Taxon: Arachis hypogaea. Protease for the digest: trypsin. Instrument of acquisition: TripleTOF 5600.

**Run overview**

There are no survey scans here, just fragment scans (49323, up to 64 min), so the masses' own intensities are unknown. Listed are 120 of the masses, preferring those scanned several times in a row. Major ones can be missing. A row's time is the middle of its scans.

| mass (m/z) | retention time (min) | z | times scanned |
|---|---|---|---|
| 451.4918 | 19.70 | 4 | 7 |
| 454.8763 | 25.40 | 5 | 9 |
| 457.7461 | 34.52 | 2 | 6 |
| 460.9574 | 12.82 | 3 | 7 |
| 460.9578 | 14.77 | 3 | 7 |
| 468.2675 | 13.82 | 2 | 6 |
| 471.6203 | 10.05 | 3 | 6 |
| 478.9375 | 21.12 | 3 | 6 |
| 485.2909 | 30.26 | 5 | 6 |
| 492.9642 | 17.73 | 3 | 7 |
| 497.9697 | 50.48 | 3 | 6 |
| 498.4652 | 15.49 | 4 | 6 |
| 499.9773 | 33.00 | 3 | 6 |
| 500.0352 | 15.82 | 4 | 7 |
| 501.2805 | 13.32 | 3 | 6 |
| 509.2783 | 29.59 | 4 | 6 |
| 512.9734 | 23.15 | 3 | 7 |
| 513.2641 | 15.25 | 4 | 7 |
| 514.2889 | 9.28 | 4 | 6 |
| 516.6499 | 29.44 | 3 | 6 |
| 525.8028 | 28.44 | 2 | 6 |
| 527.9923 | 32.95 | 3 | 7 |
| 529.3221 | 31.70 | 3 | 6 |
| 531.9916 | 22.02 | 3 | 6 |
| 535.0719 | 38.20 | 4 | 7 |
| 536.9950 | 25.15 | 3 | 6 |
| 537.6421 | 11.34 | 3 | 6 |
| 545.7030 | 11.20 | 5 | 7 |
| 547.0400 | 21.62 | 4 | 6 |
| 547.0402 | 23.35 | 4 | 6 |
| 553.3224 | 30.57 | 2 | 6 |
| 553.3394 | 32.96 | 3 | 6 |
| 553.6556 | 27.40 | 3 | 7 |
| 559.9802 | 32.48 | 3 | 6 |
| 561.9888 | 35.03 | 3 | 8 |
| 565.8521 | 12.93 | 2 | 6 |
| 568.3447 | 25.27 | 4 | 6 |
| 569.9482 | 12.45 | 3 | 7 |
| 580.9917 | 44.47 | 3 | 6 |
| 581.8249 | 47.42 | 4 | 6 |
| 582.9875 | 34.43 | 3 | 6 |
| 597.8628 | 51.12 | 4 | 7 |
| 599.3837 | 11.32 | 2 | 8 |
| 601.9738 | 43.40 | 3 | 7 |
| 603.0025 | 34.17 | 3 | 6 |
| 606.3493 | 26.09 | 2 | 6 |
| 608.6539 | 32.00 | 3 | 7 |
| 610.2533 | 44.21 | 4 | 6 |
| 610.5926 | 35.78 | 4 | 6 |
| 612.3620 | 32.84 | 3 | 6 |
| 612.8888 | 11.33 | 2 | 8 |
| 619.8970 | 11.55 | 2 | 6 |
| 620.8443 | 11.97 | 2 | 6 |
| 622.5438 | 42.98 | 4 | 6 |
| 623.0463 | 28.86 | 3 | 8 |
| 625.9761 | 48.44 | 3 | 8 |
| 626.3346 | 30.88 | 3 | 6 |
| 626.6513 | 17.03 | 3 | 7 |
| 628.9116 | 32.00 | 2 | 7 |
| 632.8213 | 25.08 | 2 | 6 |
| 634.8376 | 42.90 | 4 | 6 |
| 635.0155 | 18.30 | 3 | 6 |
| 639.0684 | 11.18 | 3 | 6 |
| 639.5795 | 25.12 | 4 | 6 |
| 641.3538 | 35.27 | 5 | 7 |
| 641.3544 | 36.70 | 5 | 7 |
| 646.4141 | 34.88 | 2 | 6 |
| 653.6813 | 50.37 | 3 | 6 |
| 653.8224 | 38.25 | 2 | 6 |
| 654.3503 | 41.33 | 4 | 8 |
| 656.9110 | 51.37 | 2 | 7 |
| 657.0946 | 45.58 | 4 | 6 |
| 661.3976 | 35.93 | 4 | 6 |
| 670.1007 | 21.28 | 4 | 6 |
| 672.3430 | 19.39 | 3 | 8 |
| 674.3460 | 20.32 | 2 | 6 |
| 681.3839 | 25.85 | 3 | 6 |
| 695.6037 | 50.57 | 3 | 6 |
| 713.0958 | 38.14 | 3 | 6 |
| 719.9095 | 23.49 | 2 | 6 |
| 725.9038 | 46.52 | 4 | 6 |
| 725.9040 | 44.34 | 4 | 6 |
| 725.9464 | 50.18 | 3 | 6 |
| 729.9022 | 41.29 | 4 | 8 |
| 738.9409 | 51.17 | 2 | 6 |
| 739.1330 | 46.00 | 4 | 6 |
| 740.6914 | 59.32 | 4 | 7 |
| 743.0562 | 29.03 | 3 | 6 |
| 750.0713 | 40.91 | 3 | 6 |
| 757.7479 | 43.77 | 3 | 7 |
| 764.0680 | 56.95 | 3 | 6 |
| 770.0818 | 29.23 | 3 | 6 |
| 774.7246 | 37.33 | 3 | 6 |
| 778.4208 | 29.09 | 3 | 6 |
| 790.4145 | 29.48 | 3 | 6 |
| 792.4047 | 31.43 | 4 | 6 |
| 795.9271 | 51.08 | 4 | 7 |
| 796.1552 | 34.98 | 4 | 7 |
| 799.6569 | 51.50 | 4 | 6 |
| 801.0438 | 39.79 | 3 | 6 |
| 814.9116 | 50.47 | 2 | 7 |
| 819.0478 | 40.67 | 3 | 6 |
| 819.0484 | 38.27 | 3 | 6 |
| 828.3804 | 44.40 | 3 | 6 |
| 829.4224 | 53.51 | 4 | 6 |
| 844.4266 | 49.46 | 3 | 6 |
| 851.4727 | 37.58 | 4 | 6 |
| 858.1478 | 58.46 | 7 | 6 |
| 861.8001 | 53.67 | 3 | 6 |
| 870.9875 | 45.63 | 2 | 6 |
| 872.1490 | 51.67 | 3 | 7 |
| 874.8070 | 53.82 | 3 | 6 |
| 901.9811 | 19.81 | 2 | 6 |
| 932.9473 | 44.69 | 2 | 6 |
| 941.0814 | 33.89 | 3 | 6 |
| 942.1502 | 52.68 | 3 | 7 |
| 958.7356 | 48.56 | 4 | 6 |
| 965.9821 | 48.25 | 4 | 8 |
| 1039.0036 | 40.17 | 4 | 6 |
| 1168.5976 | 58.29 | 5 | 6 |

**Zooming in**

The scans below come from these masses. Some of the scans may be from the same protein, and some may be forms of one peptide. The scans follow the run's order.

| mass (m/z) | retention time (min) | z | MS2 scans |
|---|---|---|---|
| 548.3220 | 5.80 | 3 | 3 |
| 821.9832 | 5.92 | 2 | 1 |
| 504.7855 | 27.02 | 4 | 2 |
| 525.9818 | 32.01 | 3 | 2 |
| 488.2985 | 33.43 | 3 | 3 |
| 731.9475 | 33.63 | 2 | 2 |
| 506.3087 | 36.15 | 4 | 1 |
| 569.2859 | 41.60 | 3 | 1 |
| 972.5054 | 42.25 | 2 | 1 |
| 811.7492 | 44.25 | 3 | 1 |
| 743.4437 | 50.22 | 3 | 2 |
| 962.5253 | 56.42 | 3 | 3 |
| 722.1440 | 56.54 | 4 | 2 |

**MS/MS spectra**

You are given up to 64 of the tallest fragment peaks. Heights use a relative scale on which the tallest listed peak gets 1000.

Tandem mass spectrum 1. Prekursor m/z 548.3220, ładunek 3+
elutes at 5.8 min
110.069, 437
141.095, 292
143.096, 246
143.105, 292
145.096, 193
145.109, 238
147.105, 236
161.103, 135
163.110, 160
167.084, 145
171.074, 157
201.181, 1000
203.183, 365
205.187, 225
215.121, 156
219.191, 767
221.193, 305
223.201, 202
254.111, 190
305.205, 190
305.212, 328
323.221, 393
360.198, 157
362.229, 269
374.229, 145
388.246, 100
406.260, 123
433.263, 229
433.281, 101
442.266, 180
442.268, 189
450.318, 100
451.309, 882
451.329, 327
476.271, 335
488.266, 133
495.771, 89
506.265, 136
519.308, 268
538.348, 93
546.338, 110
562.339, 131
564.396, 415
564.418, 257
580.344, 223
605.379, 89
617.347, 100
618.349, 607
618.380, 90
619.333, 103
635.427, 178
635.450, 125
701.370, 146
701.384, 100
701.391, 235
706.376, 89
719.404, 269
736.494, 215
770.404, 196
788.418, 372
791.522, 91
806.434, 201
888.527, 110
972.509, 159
ID: [iTRAQ8plex]-GGGAATSTTALK[iTRAQ8plex] [confident, 99%]
Protein: RanBD1 domain-containing protein (Ahy_A07g037366, A0A445CIJ3)
Labelled peaks: 305.212 is intact tag, 362.229 is b1, 476.271 is b3, 564.396 is y2, 618.349 is b5, 635.450 is y3, 701.391 is b6-H2O, 719.404 is b6, 736.494 is y4, 788.418 is b7-H2O, 806.434 is b7

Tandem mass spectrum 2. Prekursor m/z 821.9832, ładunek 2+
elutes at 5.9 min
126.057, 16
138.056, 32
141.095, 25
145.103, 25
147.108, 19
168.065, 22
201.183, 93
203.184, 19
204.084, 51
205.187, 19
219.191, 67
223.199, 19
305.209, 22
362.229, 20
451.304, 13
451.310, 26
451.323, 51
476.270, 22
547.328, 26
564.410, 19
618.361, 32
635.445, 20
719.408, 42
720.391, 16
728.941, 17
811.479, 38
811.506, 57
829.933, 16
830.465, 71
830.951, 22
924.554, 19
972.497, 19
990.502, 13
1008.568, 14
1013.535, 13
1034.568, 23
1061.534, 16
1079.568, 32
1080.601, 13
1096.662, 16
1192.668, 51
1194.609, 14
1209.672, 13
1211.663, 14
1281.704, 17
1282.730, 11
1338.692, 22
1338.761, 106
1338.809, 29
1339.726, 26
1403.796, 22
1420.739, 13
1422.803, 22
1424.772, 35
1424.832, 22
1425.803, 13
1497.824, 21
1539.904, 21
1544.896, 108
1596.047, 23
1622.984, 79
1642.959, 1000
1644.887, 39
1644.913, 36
The same neutral mass as scan 1, at another charge and at about the same time. The peaks in common include that scan's b1, b3, b5, b6, y2 and y3.
ID: [iTRAQ8plex]-GGGAATSTTALK[iTRAQ8plex] [probable, 90%]
Protein: RanBD1 domain-containing protein (Ahy_A07g037366, A0A445CIJ3)
Labelled peaks: 362.229 is b1, 451.323 is y1, 476.270 is b3, 547.328 is b4, 564.410 is y2, 618.361 is b5, 635.445 is y3, 719.408 is b6, 924.554 is y6, 990.502 is b9-H2O, 1008.568 is y7-NH3, 1061.534 is b10-H2O, 1079.568 is b10, 1096.662 is y8, 1192.668 is b11

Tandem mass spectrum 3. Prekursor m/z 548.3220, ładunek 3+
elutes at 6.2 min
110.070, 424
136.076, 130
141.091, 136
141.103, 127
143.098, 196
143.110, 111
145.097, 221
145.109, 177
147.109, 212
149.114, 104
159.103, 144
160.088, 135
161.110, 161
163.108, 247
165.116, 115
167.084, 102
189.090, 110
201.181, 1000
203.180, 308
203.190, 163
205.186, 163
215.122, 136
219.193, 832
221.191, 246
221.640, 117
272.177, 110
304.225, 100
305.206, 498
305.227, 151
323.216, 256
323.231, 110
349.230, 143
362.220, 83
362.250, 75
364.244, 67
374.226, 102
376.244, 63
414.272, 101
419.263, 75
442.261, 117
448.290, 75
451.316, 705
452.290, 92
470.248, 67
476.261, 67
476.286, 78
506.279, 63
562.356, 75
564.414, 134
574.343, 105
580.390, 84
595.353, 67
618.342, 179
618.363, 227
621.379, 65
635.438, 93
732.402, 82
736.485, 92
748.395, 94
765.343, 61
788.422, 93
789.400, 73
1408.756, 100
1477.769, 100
The same precursor as scan 1 and at about the same time. Shared peaks include scan 1's b5, y3 and y4.
ID: [iTRAQ8plex]-GGGAATSTTALK[iTRAQ8plex] [probable, 90%]
Protein: RanBD1 domain-containing protein (Ahy_A07g037366, A0A445CIJ3)
Labelled peaks: 419.263 is b2, 448.290 is a3, 451.316 is y1, 476.286 is b3, 618.342 is b5, 635.438 is y3, 736.485 is y4, 788.422 is b7-H2O

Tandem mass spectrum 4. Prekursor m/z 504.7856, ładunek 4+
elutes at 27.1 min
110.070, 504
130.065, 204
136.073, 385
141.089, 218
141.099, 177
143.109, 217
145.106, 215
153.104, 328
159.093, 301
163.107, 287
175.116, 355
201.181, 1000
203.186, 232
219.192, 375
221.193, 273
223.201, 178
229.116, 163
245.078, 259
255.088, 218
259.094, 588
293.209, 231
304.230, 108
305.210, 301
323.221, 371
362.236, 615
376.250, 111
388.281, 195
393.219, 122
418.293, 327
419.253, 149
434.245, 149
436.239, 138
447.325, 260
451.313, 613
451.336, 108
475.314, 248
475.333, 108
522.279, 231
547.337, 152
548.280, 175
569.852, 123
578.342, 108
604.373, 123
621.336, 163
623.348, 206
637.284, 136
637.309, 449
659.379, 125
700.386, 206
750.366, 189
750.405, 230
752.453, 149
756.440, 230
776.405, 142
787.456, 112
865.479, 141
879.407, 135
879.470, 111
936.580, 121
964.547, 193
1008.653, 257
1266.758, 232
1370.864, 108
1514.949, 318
ID: [iTRAQ8plex]-GLTK[iTRAQ8plex]EEIDEAFR [confident, 99%]
Protein: Peroxisomal membrane protein PEX14 (Ahy_A01g001958, A0A445EPS2)
Labelled peaks: 175.116 is y1, 305.210 is intact tag, 393.219 is y3, 475.314 is b2, 637.284 is y5, 750.366 is y6, 879.407 is y7, 1008.653 is b4

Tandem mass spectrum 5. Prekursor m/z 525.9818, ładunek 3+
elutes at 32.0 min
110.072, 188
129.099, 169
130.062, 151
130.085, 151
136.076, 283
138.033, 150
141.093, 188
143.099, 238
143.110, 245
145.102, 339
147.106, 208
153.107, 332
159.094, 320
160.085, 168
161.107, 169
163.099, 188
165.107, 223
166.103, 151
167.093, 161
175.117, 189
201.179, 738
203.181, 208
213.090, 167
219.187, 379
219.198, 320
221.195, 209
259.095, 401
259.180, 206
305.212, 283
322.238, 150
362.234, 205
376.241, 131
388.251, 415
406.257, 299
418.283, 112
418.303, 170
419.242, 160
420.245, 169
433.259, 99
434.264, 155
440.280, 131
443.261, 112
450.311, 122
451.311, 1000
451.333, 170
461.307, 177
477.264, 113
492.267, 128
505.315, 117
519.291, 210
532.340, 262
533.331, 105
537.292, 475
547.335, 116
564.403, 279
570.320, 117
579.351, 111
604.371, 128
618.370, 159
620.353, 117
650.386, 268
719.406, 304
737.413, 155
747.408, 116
ID: [iTRAQ8plex]-TMLSFQLK[iTRAQ8plex] [confident, 99%]
Protein: Serine/threonine-protein phosphatase 4 regulatory subunit 2 (Ahy_A03g016146, A0A445E2F2)
Labelled peaks: 305.212 is intact tag, 406.257 is b1, 451.311 is y1, 519.291 is b2-H2O, 537.292 is b2, 564.403 is y2, 650.386 is b3, 719.406 is b4-H2O, 737.413 is b4

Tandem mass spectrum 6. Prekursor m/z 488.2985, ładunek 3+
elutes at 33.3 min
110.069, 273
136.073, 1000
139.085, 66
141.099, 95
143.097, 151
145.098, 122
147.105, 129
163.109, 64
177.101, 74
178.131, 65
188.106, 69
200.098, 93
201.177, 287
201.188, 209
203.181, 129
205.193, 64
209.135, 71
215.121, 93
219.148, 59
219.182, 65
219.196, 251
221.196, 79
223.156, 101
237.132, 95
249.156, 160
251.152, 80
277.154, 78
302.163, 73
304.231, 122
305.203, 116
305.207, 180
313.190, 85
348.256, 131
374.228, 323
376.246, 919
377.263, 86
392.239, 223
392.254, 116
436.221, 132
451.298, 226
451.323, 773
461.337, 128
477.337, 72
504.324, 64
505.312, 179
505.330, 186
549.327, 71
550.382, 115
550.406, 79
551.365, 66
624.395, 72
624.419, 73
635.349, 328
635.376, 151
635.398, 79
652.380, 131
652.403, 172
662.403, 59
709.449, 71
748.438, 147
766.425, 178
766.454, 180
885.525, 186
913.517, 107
ID: [iTRAQ8plex]-SLFGGFVK[iTRAQ8plex] [confident, 99%]
Protein: Diphosphomevalonate decarboxylase (DS421_19g670930, A0A6B9VGZ8)
Labelled peaks: 392.239 is b1, 451.323 is y1, 477.337 is a2, 505.330 is b2, 550.382 is y2, 624.395 is a3, 652.403 is b3, 748.438 is b5-H2O, 766.454 is b5, 885.525 is a6, 913.517 is b6

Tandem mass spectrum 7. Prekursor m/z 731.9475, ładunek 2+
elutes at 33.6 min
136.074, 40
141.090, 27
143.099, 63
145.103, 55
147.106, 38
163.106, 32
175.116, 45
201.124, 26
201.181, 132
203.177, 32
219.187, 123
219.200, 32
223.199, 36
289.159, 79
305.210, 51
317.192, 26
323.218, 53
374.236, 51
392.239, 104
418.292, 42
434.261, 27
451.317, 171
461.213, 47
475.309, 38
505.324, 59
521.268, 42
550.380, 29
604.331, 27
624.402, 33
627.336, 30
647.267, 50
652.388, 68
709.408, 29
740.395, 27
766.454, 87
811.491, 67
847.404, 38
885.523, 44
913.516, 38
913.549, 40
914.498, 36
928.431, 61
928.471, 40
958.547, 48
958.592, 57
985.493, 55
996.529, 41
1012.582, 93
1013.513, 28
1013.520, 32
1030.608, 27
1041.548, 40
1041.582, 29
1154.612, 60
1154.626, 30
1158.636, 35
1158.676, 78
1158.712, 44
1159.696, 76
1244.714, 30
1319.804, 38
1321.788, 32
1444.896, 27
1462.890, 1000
The same neutral mass as scan 6, at another charge and at about the same time. Recurring here: that scan's b1, b2, b3, b5, b6, y1 and y2.
ID: [iTRAQ8plex]-SLFGGFVK[iTRAQ8plex] [confident, 99%]
Protein: Diphosphomevalonate decarboxylase (DS421_19g670930, A0A6B9VGZ8)
Labelled peaks: 305.210 is intact tag, 392.239 is b1, 451.317 is y1, 505.324 is b2, 550.380 is y2, 624.402 is a3, 652.388 is b3, 709.408 is b4, 766.454 is b5, 811.491 is y5, 913.516 is b6, 958.547 is y6, 1012.582 is b7

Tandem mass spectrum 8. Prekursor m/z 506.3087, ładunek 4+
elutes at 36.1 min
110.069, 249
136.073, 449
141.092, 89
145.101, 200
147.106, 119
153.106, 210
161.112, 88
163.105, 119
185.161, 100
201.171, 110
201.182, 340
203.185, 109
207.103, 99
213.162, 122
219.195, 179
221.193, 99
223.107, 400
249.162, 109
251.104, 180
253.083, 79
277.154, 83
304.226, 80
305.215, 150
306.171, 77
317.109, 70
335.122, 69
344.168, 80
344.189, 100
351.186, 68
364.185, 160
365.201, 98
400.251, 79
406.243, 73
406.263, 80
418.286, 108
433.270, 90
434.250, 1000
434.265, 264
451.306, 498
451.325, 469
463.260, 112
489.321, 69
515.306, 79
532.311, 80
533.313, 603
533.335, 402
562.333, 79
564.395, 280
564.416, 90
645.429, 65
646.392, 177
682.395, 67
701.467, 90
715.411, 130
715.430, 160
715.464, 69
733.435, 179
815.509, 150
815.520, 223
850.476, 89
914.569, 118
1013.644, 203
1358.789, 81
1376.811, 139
ID: [iTRAQ8plex]-EVISYIVVNHIK[iTRAQ8plex] [confident, 99%]
Protein: Factor of DNA methylation (Ahy_B09g094640, A0A444XBT6)
Labelled peaks: 110.069 is H immonium, 136.073 is Y immonium, 364.185 is int(ISY), 406.263 is a1, 434.250 is b1, 451.325 is y1, 515.306 is b2-H2O, 533.313 is b2, 564.395 is y2, 646.392 is b3, 701.467 is y3, 715.430 is b4-H2O, 733.435 is b4, 815.509 is y4, 914.569 is y5, 1013.644 is y6, 1358.789 is y9-H2O, 1376.811 is y9

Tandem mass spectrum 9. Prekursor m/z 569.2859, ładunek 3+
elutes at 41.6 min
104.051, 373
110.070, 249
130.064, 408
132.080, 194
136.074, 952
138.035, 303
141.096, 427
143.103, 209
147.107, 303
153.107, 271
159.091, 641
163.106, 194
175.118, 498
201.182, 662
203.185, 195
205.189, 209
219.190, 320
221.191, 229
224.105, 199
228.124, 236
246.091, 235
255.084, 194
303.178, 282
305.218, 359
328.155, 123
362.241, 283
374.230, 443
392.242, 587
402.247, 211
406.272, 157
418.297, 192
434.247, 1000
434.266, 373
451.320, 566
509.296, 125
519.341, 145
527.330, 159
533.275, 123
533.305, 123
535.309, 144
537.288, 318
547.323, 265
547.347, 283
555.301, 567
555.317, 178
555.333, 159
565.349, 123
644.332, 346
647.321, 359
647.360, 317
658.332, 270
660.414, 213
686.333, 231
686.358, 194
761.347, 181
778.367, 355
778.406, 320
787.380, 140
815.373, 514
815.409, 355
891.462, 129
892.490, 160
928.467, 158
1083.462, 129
ID: [iTRAQ8plex]-SYMEIMNMVQR [confident, 99%]
Protein: Peroxisomal membrane protein PEX14 (Ahy_A01g001958, A0A445EPS2)
Labelled peaks: 104.051 is M immonium, 136.074 is Y immonium, 175.118 is y1, 303.178 is y2, 392.242 is b1, 402.247 is y3, 533.275 is y4, 537.288 is b2-H2O, 555.301 is b2, 647.321 is y5, 686.358 is b3, 761.347 is y6-NH3, 778.367 is y6, 815.373 is b4, 891.462 is y7, 928.467 is b5

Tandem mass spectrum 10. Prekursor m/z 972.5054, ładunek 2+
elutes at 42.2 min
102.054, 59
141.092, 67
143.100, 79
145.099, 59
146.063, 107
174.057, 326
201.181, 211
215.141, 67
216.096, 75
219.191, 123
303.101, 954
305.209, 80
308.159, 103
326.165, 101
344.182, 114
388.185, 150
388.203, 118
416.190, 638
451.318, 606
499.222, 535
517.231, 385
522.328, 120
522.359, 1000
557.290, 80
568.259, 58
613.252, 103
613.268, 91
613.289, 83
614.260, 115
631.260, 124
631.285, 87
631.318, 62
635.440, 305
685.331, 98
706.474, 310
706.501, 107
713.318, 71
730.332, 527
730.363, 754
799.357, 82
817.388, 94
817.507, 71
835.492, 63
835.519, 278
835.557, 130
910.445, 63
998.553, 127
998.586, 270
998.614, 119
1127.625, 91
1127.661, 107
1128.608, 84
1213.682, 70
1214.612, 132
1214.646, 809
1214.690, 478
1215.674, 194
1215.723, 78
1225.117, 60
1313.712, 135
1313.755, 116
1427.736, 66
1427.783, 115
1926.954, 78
ID: [Acetyl]-MEITNVSEYEAIAK[iTRAQ8plex] [confident, 99%]
Protein: (S)-2-hydroxy-acid oxidase (Ahy_A07g036955, A0A445CHH2)
Labelled peaks: 102.054 is E immonium, 146.063 is a1, 174.057 is b1, 215.141 is int(IT), 216.096 is int(TN), 303.101 is b2, 344.182 is int(EIT), 388.185 is a3, 416.190 is b3, 451.318 is y1, 499.222 is b4-H2O, 517.231 is b4, 522.359 is y2, 613.268 is b5-H2O, 614.260 is b5-NH3, 631.285 is b5, 635.440 is y3, 706.474 is y4, 713.318 is b6-NH3, 730.332 is b6, 799.357 is b7-H2O, 817.388 is b7, 817.507 is y5-H2O, 835.519 is y5, 998.586 is y6, 1127.625 is y7, 1214.646 is y8, 1313.712 is y9, 1427.783 is y10

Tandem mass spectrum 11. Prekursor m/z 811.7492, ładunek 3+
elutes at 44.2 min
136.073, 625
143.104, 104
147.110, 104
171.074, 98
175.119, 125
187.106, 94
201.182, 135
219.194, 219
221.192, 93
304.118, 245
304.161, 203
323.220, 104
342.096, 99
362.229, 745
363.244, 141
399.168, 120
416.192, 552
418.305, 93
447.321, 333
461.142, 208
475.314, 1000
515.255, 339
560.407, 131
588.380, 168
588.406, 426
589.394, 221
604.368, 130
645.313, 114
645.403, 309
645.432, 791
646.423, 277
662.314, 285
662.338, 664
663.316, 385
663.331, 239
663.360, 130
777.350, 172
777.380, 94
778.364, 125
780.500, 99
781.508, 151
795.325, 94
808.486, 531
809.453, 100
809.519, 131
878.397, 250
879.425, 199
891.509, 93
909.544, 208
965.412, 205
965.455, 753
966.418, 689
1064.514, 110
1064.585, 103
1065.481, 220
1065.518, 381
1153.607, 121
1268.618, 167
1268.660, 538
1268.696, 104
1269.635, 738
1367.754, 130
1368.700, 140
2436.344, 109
ID: no reliable match

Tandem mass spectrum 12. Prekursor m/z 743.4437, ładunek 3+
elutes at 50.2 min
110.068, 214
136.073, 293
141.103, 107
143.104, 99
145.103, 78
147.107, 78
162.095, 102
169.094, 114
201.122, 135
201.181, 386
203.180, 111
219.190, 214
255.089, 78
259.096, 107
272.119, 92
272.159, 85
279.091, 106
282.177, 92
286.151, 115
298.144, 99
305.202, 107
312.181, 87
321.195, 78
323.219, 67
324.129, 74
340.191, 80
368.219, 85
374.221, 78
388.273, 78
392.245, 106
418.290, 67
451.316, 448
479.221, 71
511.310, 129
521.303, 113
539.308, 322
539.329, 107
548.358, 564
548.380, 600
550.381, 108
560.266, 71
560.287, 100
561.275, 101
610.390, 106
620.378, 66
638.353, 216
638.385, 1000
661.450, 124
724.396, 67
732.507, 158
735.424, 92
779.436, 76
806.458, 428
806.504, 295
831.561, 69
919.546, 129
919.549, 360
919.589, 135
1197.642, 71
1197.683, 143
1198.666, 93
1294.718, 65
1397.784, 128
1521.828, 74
ID: [iTRAQ8plex]-SFVPAIYDVTVAIPK[iTRAQ8plex] [confident, 99%]
Protein: 1-acylglycerol-3-phosphate O-acyltransferase (Ahy_B06g080205, A0A444YHI0)
Labelled peaks: 136.073 is Y immonium, 201.122 is int(VT), 272.159 is int(TVA), 392.245 is b1, 451.316 is y1, 511.310 is a2, 521.303 is b2-H2O, 539.308 is b2, 548.380 is y2, 560.266 is int(PAIYD), 610.390 is a3, 620.378 is b3-H2O, 638.385 is b3, 661.450 is y3, 732.507 is y4, 735.424 is b4, 806.458 is b5, 831.561 is y5, 919.549 is b6, 1197.642 is b8, 1397.784 is b10

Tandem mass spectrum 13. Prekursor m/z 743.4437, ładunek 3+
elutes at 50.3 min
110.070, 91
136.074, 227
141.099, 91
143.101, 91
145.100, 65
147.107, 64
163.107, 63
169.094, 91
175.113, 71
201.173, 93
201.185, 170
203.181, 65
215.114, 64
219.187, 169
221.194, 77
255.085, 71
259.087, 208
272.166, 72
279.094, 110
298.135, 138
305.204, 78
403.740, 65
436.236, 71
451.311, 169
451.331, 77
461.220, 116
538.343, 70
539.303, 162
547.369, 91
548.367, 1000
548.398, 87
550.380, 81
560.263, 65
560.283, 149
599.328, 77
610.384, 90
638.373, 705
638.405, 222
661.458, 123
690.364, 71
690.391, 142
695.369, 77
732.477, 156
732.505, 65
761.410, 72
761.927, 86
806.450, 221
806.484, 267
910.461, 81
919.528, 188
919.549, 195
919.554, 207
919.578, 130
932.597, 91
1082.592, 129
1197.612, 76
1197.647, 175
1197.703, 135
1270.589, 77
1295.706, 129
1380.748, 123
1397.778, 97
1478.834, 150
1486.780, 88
The same precursor as scan 12 and at about the same time. Shared peaks include that scan's b3, b6, b8, b10, y1, y2, y3 and y4.
ID: [iTRAQ8plex]-SFVPAIYDVTVAIPK[iTRAQ8plex] [confident, 99%]
Protein: 1-acylglycerol-3-phosphate O-acyltransferase (Ahy_B06g080205, A0A444YHI0)
Labelled peaks: 136.074 is Y immonium, 451.311 is y1, 539.303 is b2, 548.367 is y2, 610.384 is a3, 638.373 is b3, 661.458 is y3, 732.505 is y4, 806.484 is b5, 919.554 is b6, 932.597 is y6, 1197.647 is b8, 1397.778 is b10, 1478.834 is b11-H2O

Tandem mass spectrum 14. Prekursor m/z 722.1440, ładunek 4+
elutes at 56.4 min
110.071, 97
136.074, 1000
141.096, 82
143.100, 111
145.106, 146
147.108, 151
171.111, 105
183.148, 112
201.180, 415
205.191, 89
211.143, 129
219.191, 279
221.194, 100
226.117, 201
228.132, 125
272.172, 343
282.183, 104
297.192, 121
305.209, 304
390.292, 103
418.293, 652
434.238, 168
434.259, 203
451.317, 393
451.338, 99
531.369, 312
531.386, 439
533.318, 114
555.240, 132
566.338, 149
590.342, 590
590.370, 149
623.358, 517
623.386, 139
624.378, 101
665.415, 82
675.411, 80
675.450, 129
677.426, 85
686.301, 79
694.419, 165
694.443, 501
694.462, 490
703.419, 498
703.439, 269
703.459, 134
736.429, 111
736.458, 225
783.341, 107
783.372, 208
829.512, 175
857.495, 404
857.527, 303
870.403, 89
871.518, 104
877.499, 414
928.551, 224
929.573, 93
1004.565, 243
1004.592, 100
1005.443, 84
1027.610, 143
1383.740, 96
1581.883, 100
ID: [iTRAQ8plex]-LLYYFPPTSGDLDSYIIGDK[iTRAQ8plex] [probable, 90%]
Protein: Diphosphomevalonate decarboxylase (DS421_19g670930, A0A6B9VGZ8)
Labelled peaks: 136.074 is Y immonium, 305.209 is intact tag, 390.292 is a1, 418.293 is b1, 451.317 is y1, 531.386 is b2, 555.240 is int(PPTSGD), 566.338 is y2, 623.358 is y3, 694.443 is b3, 736.458 is y4, 829.512 is a4, 857.495 is b4, 1004.565 is b5

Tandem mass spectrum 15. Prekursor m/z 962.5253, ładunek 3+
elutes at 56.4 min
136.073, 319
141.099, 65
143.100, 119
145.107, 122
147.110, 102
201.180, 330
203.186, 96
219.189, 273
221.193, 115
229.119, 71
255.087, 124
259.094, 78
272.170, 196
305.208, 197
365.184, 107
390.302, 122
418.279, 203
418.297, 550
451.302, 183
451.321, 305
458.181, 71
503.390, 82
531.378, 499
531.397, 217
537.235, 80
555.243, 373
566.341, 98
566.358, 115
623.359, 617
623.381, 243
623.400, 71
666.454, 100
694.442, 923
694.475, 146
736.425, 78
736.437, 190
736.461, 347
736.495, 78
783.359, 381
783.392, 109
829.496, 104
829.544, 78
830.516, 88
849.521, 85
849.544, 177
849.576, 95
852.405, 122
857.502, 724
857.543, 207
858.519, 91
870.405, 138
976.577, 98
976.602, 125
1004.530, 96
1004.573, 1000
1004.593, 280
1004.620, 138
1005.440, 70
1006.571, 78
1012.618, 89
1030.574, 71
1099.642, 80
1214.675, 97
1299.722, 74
Same neutral mass as scan 14, in a different charge state and at about the same time. Recurring here: that scan's b2, b3, b4, b5, y1, y2, y3 and y4.
ID: [iTRAQ8plex]-LLYYFPPTSGDLDSYIIGDK[iTRAQ8plex] [confident, 99%]
Protein: Diphosphomevalonate decarboxylase (DS421_19g670930, A0A6B9VGZ8)
Labelled peaks: 136.073 is Y immonium, 229.119 is int(DL), 390.302 is a1, 418.297 is b1, 451.321 is y1, 503.390 is a2, 531.378 is b2, 555.243 is int(PPTSGD), 566.341 is y2, 623.359 is y3, 666.454 is a3, 694.442 is b3, 736.461 is y4, 849.544 is y5, 857.502 is b4, 976.577 is a5, 1004.573 is b5, 1012.618 is y6, 1099.642 is y7, 1214.675 is y8, 1299.722 is b8

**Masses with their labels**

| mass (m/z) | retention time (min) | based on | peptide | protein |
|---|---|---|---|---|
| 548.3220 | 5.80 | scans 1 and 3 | [iTRAQ8plex]-GGGAATSTTALK[iTRAQ8plex] | RanBD1 domain-containing protein (A0A445CIJ3) |
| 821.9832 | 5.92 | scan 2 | [iTRAQ8plex]-GGGAATSTTALK[iTRAQ8plex] | RanBD1 domain-containing protein (A0A445CIJ3) |
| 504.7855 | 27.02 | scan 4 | [iTRAQ8plex]-GLTK[iTRAQ8plex]EEIDEAFR | Peroxisomal membrane protein PEX14 (A0A445EPS2) |
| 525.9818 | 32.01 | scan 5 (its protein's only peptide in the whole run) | [iTRAQ8plex]-TMLSFQLK[iTRAQ8plex] | Serine/threonine-protein phosphatase 4 regulatory subunit 2 (A0A445E2F2) (rests on one peptide) |
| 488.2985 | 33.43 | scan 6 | [iTRAQ8plex]-SLFGGFVK[iTRAQ8plex] | Diphosphomevalonate decarboxylase (A0A6B9VGZ8) |
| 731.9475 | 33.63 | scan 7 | [iTRAQ8plex]-SLFGGFVK[iTRAQ8plex] | Diphosphomevalonate decarboxylase (A0A6B9VGZ8) |
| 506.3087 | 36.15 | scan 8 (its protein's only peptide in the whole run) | [iTRAQ8plex]-EVISYIVVNHIK[iTRAQ8plex] | Factor of DNA methylation (A0A444XBT6) (rests on one peptide) |
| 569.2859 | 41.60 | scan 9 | [iTRAQ8plex]-SYMEIMNMVQR | Peroxisomal membrane protein PEX14 (A0A445EPS2) |
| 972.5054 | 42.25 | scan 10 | [Acetyl]-MEITNVSEYEAIAK[iTRAQ8plex] | (S)-2-hydroxy-acid oxidase (A0A445CHH2) |
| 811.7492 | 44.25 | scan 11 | unknown | - |
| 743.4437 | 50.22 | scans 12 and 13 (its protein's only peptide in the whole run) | [iTRAQ8plex]-SFVPAIYDVTVAIPK[iTRAQ8plex] | 1-acylglycerol-3-phosphate O-acyltransferase (A0A444YHI0) (rests on one peptide) |
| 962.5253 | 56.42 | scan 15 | [iTRAQ8plex]-LLYYFPPTSGDLDSYIIGDK[iTRAQ8plex] | Diphosphomevalonate decarboxylase (A0A6B9VGZ8) |
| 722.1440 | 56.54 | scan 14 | [iTRAQ8plex]-LLYYFPPTSGDLDSYIIGDK[iTRAQ8plex] | Diphosphomevalonate decarboxylase (A0A6B9VGZ8) |

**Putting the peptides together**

- Scans 4 and 9: 2 peptides of Peroxisomal membrane protein PEX14 (Ahy_A01g001958, A0A445EPS2). These scans cover residues 211-222 and 493-503 of its 673 residues.
- Scans 6, 7, 14 and 15: 2 peptides of Diphosphomevalonate decarboxylase (DS421_19g670930, A0A6B9VGZ8). These scans cover residues 169-176 and 334-353 of its 420 residues.